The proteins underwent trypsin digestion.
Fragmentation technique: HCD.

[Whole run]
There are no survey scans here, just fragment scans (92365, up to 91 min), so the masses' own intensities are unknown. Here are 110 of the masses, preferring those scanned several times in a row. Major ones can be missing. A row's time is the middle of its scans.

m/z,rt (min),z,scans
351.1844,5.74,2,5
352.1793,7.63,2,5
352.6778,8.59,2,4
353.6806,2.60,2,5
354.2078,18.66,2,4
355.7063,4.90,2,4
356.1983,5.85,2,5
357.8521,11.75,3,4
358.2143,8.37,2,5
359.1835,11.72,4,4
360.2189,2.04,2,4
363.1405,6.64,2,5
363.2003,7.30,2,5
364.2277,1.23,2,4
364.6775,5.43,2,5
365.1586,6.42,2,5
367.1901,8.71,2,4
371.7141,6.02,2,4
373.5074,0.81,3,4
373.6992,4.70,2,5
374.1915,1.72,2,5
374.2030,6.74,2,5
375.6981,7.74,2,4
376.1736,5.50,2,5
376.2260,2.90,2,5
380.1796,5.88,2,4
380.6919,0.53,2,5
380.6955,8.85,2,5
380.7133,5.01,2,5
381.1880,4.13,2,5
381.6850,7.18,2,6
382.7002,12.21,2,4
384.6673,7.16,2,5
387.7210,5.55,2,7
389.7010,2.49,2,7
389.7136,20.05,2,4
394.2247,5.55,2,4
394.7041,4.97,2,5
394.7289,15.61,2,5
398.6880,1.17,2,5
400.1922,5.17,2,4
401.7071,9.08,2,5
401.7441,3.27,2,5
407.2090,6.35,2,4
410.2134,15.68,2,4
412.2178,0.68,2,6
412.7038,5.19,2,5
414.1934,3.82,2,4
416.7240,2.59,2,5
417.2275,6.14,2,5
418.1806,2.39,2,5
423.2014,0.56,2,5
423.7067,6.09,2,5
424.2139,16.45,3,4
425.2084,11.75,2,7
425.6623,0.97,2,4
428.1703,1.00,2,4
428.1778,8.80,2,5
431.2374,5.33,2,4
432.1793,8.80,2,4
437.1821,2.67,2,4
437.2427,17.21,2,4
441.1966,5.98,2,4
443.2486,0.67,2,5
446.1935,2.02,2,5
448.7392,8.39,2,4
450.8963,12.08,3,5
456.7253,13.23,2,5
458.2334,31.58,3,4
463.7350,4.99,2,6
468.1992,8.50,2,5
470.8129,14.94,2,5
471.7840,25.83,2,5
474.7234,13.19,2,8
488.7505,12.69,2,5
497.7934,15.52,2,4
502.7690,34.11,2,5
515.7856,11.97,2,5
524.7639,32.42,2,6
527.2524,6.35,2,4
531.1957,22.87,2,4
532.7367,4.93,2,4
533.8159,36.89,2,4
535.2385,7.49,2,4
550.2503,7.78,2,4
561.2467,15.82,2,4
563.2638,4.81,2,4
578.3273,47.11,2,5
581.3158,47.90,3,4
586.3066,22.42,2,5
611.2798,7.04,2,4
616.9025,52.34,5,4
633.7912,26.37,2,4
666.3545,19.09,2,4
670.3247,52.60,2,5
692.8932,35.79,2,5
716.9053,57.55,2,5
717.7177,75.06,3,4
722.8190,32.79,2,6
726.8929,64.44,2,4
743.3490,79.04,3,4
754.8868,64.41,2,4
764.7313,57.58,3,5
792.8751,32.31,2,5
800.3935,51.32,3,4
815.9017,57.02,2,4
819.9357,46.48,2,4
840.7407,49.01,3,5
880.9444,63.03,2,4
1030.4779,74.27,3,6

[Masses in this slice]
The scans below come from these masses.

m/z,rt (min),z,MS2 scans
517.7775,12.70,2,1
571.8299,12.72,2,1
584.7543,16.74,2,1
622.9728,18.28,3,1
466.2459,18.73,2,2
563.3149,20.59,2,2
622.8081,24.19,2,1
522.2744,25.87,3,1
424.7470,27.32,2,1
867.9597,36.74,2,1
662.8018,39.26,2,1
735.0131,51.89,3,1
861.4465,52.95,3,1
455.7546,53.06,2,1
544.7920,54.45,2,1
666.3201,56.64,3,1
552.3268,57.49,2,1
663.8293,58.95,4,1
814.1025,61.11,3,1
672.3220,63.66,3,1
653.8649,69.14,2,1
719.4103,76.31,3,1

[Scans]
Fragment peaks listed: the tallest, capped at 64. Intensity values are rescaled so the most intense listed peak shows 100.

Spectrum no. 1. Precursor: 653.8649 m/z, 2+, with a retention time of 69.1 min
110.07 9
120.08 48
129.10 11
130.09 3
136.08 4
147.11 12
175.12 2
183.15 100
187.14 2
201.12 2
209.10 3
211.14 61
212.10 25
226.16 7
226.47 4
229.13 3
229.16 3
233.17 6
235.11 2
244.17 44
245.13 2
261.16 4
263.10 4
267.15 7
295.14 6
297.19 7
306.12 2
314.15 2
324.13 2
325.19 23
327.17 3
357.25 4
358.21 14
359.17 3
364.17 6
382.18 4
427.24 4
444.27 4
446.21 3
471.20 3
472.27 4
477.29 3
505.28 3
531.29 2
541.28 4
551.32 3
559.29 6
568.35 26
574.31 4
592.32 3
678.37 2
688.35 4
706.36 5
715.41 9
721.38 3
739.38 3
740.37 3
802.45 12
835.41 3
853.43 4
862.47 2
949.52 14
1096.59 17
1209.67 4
Match: PLFFSFPNIPK (99%)
Fragment ions: {"120.08": "immonium F", "129.10": "y1-H2O", "130.09": "y1-NH3", "147.11": "y1", "183.15": "a2", "211.14": "b2", "212.10": "int. PN", "226.16": "y2-H2O", "233.17": "int. LF-CO", "235.11": "int. FS", "244.17": "y2", "245.13": "int. FP", "261.16": "int. LF", "267.15": "int. FF-CO", "295.14": "int. FF", "325.19": "int. PNI", "357.25": "y3", "358.21": "b3", "359.17": "int. FPN", "364.17": "int. FFS-H2O", "382.18": "int. FFS", "446.21": "int. SFPN", "477.29": "a4", "505.28": "b4", "551.32": "y5-NH3", "568.35": "y5", "574.31": "b5-H2O", "592.32": "b5", "715.41": "y6", "721.38": "b6-H2O", "739.38": "b6", "802.45": "y7", "949.52": "y8", "1096.59": "y9", "1209.67": "y10"}

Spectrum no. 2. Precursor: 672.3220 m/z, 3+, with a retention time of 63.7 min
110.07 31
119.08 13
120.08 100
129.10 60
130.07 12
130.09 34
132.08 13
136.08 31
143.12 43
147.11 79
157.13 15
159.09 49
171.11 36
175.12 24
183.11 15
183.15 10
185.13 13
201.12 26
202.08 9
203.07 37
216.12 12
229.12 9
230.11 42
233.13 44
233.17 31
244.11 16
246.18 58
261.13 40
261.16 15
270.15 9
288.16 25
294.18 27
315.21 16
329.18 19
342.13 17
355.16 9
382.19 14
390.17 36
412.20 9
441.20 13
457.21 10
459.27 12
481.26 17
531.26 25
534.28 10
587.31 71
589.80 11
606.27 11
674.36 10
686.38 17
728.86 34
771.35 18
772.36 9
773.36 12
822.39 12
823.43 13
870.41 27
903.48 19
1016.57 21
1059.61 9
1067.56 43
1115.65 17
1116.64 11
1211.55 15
Match: SN[Deamidated]LGWPYEPFHVPEDVK (98%)
Fragment ions: {"110.07": "immonium H", "120.08": "immonium F", "129.10": "y1-H2O", "130.09": "y1-NH3", "136.08": "immonium Y", "143.12": "int. LG-CO", "147.11": "y1", "159.09": "immonium W", "171.11": "int. LG", "201.12": "int. N[Deamidated]L-CO", "203.07": "b2", "229.12": "int. N[Deamidated]L", "233.13": "int. PY-CO", "244.11": "int. GW", "246.18": "y2", "261.13": "int. PY", "288.16": "a3", "342.13": "int. PED", "355.16": "b4-H2O", "382.19": "int. PFH", "390.17": "int. PYE", "441.20": "int. VPED", "481.26": "int. PFHV", "534.28": "y9++", "587.31": "y5", "589.80": "y10-H2O++", "686.38": "y6", "728.86": "y12++", "771.35": "int. PYEPFH", "1067.56": "y9"}

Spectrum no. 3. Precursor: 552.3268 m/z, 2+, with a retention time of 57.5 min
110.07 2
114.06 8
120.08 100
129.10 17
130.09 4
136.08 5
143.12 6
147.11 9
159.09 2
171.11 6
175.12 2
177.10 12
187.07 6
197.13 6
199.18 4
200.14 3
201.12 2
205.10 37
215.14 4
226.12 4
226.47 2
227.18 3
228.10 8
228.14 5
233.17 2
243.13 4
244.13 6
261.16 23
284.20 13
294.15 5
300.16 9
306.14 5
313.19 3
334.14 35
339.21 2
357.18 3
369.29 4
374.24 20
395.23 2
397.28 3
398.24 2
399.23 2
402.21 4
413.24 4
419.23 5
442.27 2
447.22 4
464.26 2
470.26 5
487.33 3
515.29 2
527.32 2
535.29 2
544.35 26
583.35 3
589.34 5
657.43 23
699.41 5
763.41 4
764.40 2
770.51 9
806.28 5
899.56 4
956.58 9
Match: FGEIIGILNK (99%)
Fragment ions: {"120.08": "immonium F", "129.10": "y1-H2O", "130.09": "y1-NH3", "143.12": "int. IG-CO", "147.11": "y1", "171.11": "int. IG", "177.10": "a2", "187.07": "int. GE", "199.18": "int. II-CO", "200.14": "int. LN-CO", "205.10": "b2", "215.14": "int. EI-CO", "227.18": "int. II", "228.14": "int. LN", "243.13": "int. EI", "244.13": "y2-NH3", "261.16": "y2", "284.20": "int. IIG", "300.16": "int. GEI", "306.14": "a3", "334.14": "b3", "374.24": "y3", "397.28": "int. IIGI", "398.24": "int. GILN", "413.24": "int. GEII", "419.23": "a4", "447.22": "b4", "487.33": "y4", "527.32": "y5-NH3", "544.35": "y5", "657.43": "y6", "770.51": "y7", "899.56": "y8", "956.58": "y9"}

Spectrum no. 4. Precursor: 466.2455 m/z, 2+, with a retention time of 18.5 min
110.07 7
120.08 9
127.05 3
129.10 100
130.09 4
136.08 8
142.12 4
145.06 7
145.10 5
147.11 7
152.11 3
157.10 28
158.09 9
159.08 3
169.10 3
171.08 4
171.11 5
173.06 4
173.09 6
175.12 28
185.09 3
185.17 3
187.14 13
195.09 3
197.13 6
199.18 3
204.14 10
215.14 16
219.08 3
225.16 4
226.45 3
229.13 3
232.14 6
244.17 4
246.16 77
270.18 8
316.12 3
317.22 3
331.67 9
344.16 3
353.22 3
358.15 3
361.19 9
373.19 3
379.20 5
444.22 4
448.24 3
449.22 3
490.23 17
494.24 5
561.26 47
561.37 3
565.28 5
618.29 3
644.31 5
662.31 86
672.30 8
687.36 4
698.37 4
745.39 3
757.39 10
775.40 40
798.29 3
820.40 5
Match: GVITAEDAR (50%); or GVLTAEDAR (50%)
These differ only by I and L, which have the same mass.
Fragment ions, taking the likeliest candidate: {"129.10": "a2", "145.10": "int. TA-CO", "157.10": "b2", "158.09": "y1-NH3", "173.09": "int. TA", "175.12": "y1", "187.14": "int. IT-CO", "197.13": "int. IT-H2O", "215.14": "int. IT", "229.13": "y2-NH3", "246.16": "y2", "270.18": "b3", "316.12": "int. AED", "344.16": "y3-NH3", "353.22": "b4-H2O", "361.19": "y3", "379.20": "y7-H2O++", "490.23": "y4", "561.26": "y5", "644.31": "y6-H2O", "662.31": "y6", "757.39": "y7-H2O", "775.40": "y7"}

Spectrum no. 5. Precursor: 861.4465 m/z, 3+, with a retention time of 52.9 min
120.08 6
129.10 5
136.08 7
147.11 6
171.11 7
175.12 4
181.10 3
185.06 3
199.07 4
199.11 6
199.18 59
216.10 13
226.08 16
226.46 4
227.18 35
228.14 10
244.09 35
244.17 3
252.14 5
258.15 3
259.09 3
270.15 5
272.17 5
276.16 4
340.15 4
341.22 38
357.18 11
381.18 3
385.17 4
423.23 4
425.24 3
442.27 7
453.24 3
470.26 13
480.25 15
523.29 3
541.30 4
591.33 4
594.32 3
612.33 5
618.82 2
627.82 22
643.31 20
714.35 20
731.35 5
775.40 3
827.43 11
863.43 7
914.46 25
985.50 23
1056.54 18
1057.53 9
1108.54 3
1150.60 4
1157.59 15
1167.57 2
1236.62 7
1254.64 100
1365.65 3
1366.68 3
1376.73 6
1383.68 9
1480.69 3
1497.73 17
Match: unknown

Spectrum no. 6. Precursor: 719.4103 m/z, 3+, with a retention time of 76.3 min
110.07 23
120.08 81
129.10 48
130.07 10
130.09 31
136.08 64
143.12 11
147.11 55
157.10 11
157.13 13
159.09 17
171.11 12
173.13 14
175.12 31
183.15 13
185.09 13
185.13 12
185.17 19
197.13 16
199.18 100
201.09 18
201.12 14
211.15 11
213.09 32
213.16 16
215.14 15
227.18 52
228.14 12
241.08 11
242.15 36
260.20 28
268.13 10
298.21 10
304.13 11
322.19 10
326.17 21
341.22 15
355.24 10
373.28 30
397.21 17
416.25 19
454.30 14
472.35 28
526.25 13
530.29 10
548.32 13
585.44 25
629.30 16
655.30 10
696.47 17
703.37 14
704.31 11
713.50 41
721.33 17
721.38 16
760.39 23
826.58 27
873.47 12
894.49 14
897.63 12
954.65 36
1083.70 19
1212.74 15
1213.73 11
Match: LIASYPDLAEEGAIQIVIIK (99%)
Fragment ions: {"129.10": "y1-H2O", "130.09": "y1-NH3", "136.08": "immonium Y", "147.11": "y1", "157.13": "int. IA-CO", "185.09": "int. PD-CO", "185.13": "int. IA", "185.17": "int. IV-CO", "199.18": "a2", "201.09": "int. AE", "213.09": "int. PD", "213.16": "int. IV", "227.18": "b2", "242.15": "int. IQ", "260.20": "y2", "298.21": "b3", "326.17": "int. PDL", "341.22": "int. QIV", "355.24": "int. IQI", "373.28": "y3", "397.21": "int. PDLA", "454.30": "int. IQIV", "472.35": "y4", "526.25": "int. PDLAE", "530.29": "b5-H2O", "548.32": "b5", "585.44": "y5", "655.30": "int. PDLAEE", "696.47": "y6-NH3", "713.50": "y6", "760.39": "b7", "826.58": "y7", "873.47": "b8", "897.63": "y8", "954.65": "y9", "1083.70": "y10", "1212.74": "y11"}

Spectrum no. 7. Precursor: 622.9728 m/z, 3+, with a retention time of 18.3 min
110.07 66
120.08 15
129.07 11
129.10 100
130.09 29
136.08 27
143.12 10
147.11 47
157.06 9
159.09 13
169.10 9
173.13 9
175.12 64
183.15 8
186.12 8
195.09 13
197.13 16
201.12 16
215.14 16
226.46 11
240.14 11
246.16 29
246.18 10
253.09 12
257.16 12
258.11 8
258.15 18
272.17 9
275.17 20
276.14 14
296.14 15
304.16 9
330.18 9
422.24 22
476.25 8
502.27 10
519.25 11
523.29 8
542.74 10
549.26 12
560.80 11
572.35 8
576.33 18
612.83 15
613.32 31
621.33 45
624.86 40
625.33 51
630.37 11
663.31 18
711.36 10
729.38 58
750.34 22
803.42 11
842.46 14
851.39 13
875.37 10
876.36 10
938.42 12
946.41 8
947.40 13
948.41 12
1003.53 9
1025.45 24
Match: KDTSSPLISSTSNTSDAR (99%)
Fragment ions: {"175.12": "y1", "246.16": "y2", "519.25": "b5", "549.26": "y5", "663.31": "y6", "711.36": "b7-H2O", "729.38": "b7", "750.34": "y7", "842.46": "b8", "851.39": "y8", "938.42": "y9", "1025.45": "y10"}

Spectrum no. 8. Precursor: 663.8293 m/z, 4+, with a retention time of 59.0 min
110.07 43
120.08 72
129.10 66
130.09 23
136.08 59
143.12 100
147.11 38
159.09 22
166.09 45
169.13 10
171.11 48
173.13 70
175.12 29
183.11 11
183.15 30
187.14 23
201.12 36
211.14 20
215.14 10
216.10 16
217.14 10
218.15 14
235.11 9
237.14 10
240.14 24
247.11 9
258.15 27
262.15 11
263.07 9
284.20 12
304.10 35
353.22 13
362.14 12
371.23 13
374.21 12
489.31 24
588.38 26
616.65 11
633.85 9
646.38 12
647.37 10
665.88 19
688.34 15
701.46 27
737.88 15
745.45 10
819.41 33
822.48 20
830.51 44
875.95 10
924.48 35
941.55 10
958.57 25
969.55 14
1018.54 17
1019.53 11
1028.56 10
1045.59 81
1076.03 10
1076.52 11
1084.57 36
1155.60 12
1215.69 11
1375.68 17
Match: GISIMGDMPIYVGYHSADVWANKK (99%)
Fragment ions: {"110.07": "immonium H", "129.10": "y1-H2O", "130.09": "y1-NH3", "136.08": "immonium Y", "143.12": "a2", "147.11": "y1", "159.09": "immonium W", "171.11": "b2", "240.14": "b3-H2O", "258.15": "b3", "304.10": "int. MGD", "353.22": "b4-H2O", "371.23": "b4", "374.21": "int. PIY", "616.65": "y16+++", "646.38": "y5", "688.34": "y12++", "737.88": "y13++", "745.45": "y6", "819.41": "y14++", "875.95": "y15++", "924.48": "y16++", "1018.54": "y9", "1076.03": "y19++", "1155.60": "y10", "1375.68": "y12"}

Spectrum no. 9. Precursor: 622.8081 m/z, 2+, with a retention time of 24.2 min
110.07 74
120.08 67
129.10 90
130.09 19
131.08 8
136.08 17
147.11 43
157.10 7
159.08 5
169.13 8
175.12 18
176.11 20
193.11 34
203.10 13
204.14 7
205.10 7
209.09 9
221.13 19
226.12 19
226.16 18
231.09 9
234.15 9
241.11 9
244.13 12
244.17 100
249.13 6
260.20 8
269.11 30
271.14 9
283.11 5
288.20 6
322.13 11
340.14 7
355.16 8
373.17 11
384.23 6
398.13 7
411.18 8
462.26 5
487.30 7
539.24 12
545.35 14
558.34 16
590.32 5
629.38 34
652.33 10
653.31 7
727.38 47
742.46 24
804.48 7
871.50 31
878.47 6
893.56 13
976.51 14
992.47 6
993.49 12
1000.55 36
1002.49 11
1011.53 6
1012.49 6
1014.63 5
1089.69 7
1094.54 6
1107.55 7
Match: HMAAQIFSDPK (99%)
Fragment ions: {"110.07": "immonium H", "120.08": "immonium F", "129.10": "y1-H2O", "130.09": "y1-NH3", "147.11": "y1", "226.16": "y2-H2O", "241.11": "a2", "244.17": "y2", "269.11": "b2", "271.14": "int. AAQ", "322.13": "b3-H2O", "340.14": "b3", "384.23": "int. AAQI", "411.18": "b4", "539.24": "b5", "652.33": "b6", "976.51": "y9", "1107.55": "y10"}

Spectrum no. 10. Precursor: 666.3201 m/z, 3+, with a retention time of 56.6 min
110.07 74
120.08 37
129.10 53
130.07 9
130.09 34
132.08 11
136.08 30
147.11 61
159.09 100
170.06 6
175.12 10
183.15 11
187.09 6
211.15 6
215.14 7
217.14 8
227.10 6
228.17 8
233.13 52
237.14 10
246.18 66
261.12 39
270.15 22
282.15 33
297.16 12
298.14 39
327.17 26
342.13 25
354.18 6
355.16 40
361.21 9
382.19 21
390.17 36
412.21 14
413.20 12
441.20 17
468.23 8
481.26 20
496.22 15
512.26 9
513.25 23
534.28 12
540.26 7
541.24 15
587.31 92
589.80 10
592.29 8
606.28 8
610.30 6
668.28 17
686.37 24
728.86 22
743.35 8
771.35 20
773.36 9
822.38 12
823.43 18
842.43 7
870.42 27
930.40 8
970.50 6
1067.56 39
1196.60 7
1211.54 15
Compared with scan 2, this peptide measures about 18.01 Da lighter. The peaks in common include that scan's y1, y2, y5, y6, y9, y9++ and y12++.
Match: SN[Ammonia-loss]LGWPYEPFHVPEDVK (70%)
Fragment ions: {"110.07": "immonium H", "120.08": "immonium F", "129.10": "y1-H2O", "130.09": "y1-NH3", "136.08": "immonium Y", "147.11": "y1", "159.09": "immonium W", "227.10": "int. EP", "228.17": "y2-H2O", "233.13": "int. PY-CO", "237.14": "int. HV", "246.18": "y2", "261.12": "int. PY", "270.15": "a3", "298.14": "b3", "327.17": "a4", "342.13": "int. PED", "355.16": "b4", "361.21": "y3", "382.19": "int. PFH", "390.17": "int. PYE", "441.20": "int. VPED", "481.26": "int. PFHV", "513.25": "a5", "534.28": "y9++", "541.24": "b5", "587.31": "y5", "589.80": "y10-H2O++", "686.37": "y6", "728.86": "y12++", "771.35": "int. PYEPFH", "823.43": "y7", "930.40": "b8", "970.50": "y8", "1067.56": "y9", "1196.60": "y10"}

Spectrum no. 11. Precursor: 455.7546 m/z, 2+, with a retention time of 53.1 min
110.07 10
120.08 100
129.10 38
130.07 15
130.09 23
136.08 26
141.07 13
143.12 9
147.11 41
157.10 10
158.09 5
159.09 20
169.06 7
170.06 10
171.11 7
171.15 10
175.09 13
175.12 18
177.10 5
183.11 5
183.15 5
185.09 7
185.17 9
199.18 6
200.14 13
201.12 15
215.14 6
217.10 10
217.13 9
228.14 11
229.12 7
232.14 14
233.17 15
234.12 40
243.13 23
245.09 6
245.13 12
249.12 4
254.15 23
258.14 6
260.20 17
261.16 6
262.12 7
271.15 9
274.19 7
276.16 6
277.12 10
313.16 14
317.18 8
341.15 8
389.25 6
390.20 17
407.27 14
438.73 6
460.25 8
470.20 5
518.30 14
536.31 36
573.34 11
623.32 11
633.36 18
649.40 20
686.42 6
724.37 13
Match: no peptide assigned

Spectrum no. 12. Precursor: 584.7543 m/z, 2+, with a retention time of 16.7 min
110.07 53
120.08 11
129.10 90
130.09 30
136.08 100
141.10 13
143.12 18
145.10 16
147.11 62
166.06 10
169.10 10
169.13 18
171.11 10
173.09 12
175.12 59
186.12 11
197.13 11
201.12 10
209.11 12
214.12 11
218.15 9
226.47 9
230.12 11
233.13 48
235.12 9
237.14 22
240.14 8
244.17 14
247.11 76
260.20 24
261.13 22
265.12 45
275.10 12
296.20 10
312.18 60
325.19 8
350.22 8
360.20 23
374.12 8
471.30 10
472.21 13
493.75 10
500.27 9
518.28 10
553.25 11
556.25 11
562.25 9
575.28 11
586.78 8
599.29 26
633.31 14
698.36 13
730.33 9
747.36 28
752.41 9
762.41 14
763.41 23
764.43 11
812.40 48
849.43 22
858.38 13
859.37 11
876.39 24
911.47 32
Match: EYENDEELK (99%)
Fragment ions: {"129.10": "y1-H2O", "130.09": "y1-NH3", "136.08": "immonium Y", "147.11": "y1", "260.20": "y2", "265.12": "a2", "275.10": "b2-H2O", "374.12": "int. DEE", "518.28": "y4", "633.31": "y5", "730.33": "y6-NH3", "747.36": "y6", "858.38": "y7-H2O", "859.37": "y7-NH3", "876.39": "y7"}

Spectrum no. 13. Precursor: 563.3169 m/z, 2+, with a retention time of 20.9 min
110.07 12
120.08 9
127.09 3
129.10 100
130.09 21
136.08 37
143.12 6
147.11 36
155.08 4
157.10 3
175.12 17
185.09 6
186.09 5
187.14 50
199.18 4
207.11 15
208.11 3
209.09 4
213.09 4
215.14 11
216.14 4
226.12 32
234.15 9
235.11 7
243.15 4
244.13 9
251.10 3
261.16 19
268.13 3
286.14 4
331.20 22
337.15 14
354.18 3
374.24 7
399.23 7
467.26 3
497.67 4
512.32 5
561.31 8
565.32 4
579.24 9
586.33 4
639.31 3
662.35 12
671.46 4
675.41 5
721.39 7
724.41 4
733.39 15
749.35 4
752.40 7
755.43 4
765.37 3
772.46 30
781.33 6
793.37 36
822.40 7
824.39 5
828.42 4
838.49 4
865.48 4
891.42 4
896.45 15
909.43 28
Match: [Gln->pyro-Glu]-QNKPSTLLNK (99%)
Fragment ions: {"129.10": "y1-H2O", "130.09": "y1-NH3", "147.11": "y1", "243.15": "y2-H2O", "244.13": "y2-NH3", "261.16": "y2", "268.13": "int. PST-H2O", "286.14": "int. PST", "337.15": "b3-NH3", "354.18": "b3", "374.24": "y3", "399.23": "int. PSTL", "639.31": "b6", "675.41": "y6", "752.40": "b7", "755.43": "y7-NH3", "772.46": "y7", "865.48": "b8"}

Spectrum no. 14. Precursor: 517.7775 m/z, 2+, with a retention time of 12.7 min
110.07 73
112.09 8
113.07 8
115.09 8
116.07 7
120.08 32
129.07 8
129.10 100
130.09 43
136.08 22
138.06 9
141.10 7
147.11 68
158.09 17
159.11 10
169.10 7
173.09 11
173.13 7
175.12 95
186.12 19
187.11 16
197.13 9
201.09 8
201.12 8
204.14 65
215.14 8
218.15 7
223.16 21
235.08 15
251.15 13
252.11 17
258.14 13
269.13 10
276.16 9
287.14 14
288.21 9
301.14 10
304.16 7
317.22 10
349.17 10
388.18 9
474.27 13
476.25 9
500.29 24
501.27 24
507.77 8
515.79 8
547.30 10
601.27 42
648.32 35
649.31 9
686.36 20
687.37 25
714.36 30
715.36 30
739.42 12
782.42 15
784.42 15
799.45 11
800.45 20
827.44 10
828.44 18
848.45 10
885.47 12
Match: VSSISNATGAK (65%)
Fragment ions: {"129.10": "y1-H2O", "130.09": "y1-NH3", "147.11": "y1", "159.11": "a2", "169.10": "b2-H2O", "187.11": "b2", "201.12": "y2-NH3", "218.15": "y2", "258.14": "y3-NH3", "848.45": "y9"}

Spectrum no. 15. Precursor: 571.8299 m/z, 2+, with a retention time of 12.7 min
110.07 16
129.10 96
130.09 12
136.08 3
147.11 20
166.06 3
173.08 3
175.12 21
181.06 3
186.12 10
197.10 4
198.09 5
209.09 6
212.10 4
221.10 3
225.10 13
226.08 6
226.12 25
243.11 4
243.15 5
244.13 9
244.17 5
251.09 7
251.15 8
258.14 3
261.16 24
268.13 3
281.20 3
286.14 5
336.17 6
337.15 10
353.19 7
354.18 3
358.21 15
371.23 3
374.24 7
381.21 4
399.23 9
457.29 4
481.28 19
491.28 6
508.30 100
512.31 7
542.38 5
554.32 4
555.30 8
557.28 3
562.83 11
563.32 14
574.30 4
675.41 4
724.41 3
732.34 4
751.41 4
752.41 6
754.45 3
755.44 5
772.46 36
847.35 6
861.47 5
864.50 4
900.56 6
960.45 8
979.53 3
Compared with scan 13, this peptide measures about 17.03 Da heavier. The peaks in common include scan 13's y1, y2, y3, y6 and y7.
Match: QNKPSTLLNK (99%)
Fragment ions: {"129.10": "y1-H2O", "130.09": "y1-NH3", "147.11": "y1", "225.10": "b2-H2O", "226.08": "b2-NH3", "243.11": "b2", "243.15": "y2-H2O", "244.13": "y2-NH3", "261.16": "y2", "268.13": "int. PST-H2O", "286.14": "int. PST", "353.19": "b3-H2O", "354.18": "b3-NH3", "374.24": "y3", "399.23": "int. PSTL", "512.31": "int. PSTLL", "562.83": "prec-H2O++", "563.32": "prec-NH3++", "675.41": "y6", "751.41": "b7-H2O", "754.45": "y7-H2O", "755.44": "y7-NH3", "772.46": "y7", "864.50": "b8-H2O", "900.56": "y8", "979.53": "b9-NH3"}

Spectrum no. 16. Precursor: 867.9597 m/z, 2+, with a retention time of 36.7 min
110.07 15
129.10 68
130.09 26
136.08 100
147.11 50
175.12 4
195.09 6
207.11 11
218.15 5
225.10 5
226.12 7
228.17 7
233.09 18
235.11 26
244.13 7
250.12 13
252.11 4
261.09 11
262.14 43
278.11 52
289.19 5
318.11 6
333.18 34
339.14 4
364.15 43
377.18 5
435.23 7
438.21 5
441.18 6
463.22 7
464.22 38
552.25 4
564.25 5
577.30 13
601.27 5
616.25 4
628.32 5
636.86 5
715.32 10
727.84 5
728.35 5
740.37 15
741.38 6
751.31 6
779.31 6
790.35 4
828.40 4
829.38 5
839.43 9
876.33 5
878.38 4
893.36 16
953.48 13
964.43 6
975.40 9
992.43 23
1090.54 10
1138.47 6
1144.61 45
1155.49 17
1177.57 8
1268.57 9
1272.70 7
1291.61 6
Match: YAEVKPALTNMVEAAK (90%)
Fragment ions: {"129.10": "y1-H2O", "130.09": "y1-NH3", "136.08": "immonium Y", "147.11": "y1", "207.11": "a2", "218.15": "y2", "235.11": "b2", "289.19": "y3", "364.15": "b3", "435.23": "a4", "463.22": "b4", "636.86": "y12++", "1144.61": "y11", "1272.70": "y12"}

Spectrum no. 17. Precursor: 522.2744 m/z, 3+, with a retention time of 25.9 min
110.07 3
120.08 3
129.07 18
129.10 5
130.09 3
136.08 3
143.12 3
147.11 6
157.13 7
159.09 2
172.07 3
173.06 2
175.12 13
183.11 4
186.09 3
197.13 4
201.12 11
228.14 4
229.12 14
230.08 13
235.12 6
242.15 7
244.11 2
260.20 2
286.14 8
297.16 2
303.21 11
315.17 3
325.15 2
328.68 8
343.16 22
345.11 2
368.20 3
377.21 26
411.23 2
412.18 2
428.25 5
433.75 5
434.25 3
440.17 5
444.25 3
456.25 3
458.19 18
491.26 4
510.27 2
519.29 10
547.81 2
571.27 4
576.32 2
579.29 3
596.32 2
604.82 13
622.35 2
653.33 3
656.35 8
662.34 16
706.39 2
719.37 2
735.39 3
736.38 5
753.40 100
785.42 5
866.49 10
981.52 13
Match: GALDGGLDIPHSEKR (70%); or GALDGGIDIPHSEKR (30%)
These differ only by I and L, which have the same mass.
Fragment ions, taking the likeliest candidate: {"110.07": "immonium H", "129.07": "b2", "173.06": "int. DG", "175.12": "y1", "201.12": "int. LD-CO", "228.14": "int. GGL", "229.12": "int. LD", "230.08": "int. DGG", "235.12": "int. PH", "242.15": "b3", "286.14": "int. LDG", "303.21": "y2", "328.68": "y5++", "343.16": "int. LDGG", "368.20": "y6-H2O++", "377.21": "y6++", "433.75": "y7++", "491.26": "y8++", "519.29": "y4", "547.81": "y9++", "576.32": "y10++", "579.29": "int. PHSEK", "604.82": "y11++", "653.33": "y12-H2O++", "656.35": "y5", "662.34": "y12++", "735.39": "y6-H2O", "736.38": "y6-NH3", "753.40": "y6", "866.49": "y7", "981.52": "y8"}

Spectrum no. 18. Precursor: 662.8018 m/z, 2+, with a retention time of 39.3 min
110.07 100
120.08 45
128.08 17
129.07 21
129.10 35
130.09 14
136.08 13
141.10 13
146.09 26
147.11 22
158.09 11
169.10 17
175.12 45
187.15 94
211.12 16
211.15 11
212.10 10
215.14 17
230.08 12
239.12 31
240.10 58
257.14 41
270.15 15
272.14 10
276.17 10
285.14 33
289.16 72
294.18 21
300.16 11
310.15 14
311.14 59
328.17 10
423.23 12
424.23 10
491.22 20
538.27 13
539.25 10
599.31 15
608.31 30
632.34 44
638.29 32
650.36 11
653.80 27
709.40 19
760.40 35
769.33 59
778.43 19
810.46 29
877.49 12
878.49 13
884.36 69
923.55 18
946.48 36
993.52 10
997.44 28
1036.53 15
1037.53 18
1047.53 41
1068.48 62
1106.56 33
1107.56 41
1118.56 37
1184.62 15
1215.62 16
Match: QQALDMFSDNR (99%)
Fragment ions: {"120.08": "immonium F", "158.09": "y1-NH3", "175.12": "y1", "239.12": "b2-H2O", "240.10": "b2-NH3", "272.14": "y2-NH3", "289.16": "y2", "300.16": "int. ALD", "310.15": "b3-H2O", "311.14": "b3-NH3", "328.17": "b3", "423.23": "b4-H2O", "424.23": "b4-NH3", "491.22": "y4", "538.27": "b5-H2O", "539.25": "b5-NH3", "638.29": "y5", "653.80": "prec-H2O++", "769.33": "y6", "884.36": "y7", "997.44": "y8", "1068.48": "y9"}

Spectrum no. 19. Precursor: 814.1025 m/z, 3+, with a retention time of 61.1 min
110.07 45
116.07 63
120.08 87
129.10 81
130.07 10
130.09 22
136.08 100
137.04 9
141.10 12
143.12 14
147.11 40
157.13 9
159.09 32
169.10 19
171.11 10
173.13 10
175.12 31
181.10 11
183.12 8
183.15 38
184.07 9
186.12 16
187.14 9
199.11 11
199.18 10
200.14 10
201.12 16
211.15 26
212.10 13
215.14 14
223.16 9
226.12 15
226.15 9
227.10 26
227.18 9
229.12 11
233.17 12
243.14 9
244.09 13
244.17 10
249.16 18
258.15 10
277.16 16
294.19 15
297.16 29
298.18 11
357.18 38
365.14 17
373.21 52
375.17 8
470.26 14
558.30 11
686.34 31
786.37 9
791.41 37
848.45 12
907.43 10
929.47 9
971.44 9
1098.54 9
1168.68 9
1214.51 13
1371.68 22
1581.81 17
Match: LDQLIYIPLPDEDSRHQIFK (90%)
Fragment ions: {"110.07": "immonium H", "120.08": "immonium F", "129.10": "y1-H2O", "130.09": "y1-NH3", "136.08": "immonium Y", "147.11": "y1", "201.12": "a2", "229.12": "b2", "277.16": "y2-NH3", "294.19": "y2", "357.18": "b3", "470.26": "b4", "686.34": "y11++", "791.41": "y13++", "929.47": "y15++", "1371.68": "y11", "1581.81": "y13"}

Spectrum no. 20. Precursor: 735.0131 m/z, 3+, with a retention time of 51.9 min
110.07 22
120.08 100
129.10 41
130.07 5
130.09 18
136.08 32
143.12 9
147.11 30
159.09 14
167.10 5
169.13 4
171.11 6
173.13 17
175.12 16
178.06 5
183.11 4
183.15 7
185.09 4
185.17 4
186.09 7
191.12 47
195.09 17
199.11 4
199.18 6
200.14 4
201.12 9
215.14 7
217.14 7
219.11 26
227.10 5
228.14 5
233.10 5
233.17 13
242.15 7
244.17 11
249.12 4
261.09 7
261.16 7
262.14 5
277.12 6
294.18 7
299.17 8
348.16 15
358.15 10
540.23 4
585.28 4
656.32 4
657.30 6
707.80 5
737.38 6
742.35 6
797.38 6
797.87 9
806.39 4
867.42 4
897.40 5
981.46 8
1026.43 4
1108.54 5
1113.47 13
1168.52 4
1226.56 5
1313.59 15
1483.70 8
Match: AFEMIQGISLSENKDDYDK (99%)
Fragment ions: {"120.08": "immonium F", "129.10": "y1-H2O", "130.09": "y1-NH3", "136.08": "immonium Y", "143.12": "int. GI-CO", "147.11": "y1", "171.11": "int. GI", "173.13": "int. IS-CO", "183.11": "int. IS-H2O", "186.09": "int. QG", "191.12": "a2", "201.12": "int. IS", "219.11": "b2", "233.10": "int. EM-CO", "242.15": "int. IQ", "249.12": "int. FE-CO", "261.09": "int. EM", "262.14": "y2", "277.12": "int. FE", "299.17": "int. IQG", "348.16": "b3", "540.23": "y4", "657.30": "y11++", "742.35": "y13++", "797.38": "y14-H2O++", "797.87": "y14-NH3++", "806.39": "y14++", "897.40": "y7", "1026.43": "y8", "1113.47": "y9", "1226.56": "y10", "1313.59": "y11", "1483.70": "y13"}

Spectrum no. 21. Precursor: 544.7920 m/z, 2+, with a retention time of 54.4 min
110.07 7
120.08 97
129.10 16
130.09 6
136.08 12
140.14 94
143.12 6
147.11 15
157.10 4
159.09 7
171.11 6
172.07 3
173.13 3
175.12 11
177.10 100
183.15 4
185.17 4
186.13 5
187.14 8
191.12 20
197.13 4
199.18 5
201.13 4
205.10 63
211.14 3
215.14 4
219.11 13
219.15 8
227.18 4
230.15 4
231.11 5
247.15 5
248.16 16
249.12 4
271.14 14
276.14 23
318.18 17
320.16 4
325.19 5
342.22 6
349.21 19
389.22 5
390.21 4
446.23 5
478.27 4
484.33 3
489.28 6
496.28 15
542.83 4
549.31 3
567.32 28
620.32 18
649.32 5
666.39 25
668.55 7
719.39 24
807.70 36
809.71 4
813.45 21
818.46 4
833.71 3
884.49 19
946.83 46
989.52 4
Match: GFAFVAFTTK (99%)
Fragment ions: {"120.08": "immonium F", "129.10": "y1-H2O", "130.09": "y1-NH3", "143.12": "int. VA-CO", "147.11": "y1", "171.11": "int. VA", "177.10": "a2", "191.12": "int. FA-CO", "205.10": "b2", "219.11": "int. FA", "219.15": "int. FV-CO", "230.15": "y2-H2O", "231.11": "int. FT-H2O", "247.15": "int. FV", "248.16": "y2", "249.12": "int. FT", "276.14": "b3", "318.18": "int. AFV", "320.16": "int. AFT", "349.21": "y3", "389.22": "int. AFVA", "478.27": "y4-H2O", "496.28": "y4", "549.31": "y5-H2O", "567.32": "y5", "666.39": "y6", "813.45": "y7", "884.49": "y8"}

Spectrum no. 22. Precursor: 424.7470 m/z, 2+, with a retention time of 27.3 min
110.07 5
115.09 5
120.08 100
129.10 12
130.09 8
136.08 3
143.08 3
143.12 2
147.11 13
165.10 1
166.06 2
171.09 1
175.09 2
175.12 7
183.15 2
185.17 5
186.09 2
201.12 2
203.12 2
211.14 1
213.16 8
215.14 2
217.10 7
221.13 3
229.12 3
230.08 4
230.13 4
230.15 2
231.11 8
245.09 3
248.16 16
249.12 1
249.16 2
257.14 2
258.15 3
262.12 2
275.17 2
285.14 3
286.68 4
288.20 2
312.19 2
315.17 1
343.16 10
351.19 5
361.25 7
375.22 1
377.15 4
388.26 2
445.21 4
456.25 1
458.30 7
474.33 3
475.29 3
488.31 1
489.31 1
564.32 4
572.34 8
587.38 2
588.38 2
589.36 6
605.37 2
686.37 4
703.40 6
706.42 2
Match: AATFPLTK (85%); or LYNPITK (5%)
More than one sequence is compatible with the scan.
Fragment ions, taking the likeliest candidate: {"115.09": "a2", "120.08": "immonium F", "129.10": "y1-H2O", "130.09": "y1-NH3", "143.08": "b2", "147.11": "y1", "183.15": "int. PL-CO", "211.14": "int. PL", "215.14": "int. LT", "221.13": "int. TF-CO", "230.15": "y2-H2O", "231.11": "int. TF-H2O", "248.16": "y2", "249.12": "int. TF", "312.19": "int. PLT", "361.25": "y3", "458.30": "y4", "605.37": "y5", "706.42": "y6"}

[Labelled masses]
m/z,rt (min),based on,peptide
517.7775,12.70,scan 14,VSSISNATGAK (uncertain)
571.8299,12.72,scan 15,QNKPSTLLNK
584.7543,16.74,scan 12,EYENDEELK
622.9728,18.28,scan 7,KDTSSPLISSTSNTSDAR
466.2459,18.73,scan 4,GVITAEDAR (I or L uncertain)
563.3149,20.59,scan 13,[Gln->pyro-Glu]-QNKPSTLLNK
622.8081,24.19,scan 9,HMAAQIFSDPK
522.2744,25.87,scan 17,GALDGGLDIPHSEKR (I or L uncertain)
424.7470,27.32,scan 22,AATFPLTK
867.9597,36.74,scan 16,YAEVKPALTNMVEAAK
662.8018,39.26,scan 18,QQALDMFSDNR
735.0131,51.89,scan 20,AFEMIQGISLSENKDDYDK
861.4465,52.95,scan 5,unknown
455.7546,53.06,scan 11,unknown
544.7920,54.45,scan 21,GFAFVAFTTK
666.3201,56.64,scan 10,SN[Ammonia-loss]LGWPYEPFHVPEDVK (uncertain)
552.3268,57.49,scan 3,FGEIIGILNK
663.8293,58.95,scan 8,GISIMGDMPIYVGYHSADVWANKK
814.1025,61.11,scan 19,LDQLIYIPLPDEDSRHQIFK
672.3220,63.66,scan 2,SN[Deamidated]LGWPYEPFHVPEDVK
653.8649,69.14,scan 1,PLFFSFPNIPK
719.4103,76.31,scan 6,LIASYPDLAEEGAIQIVIIK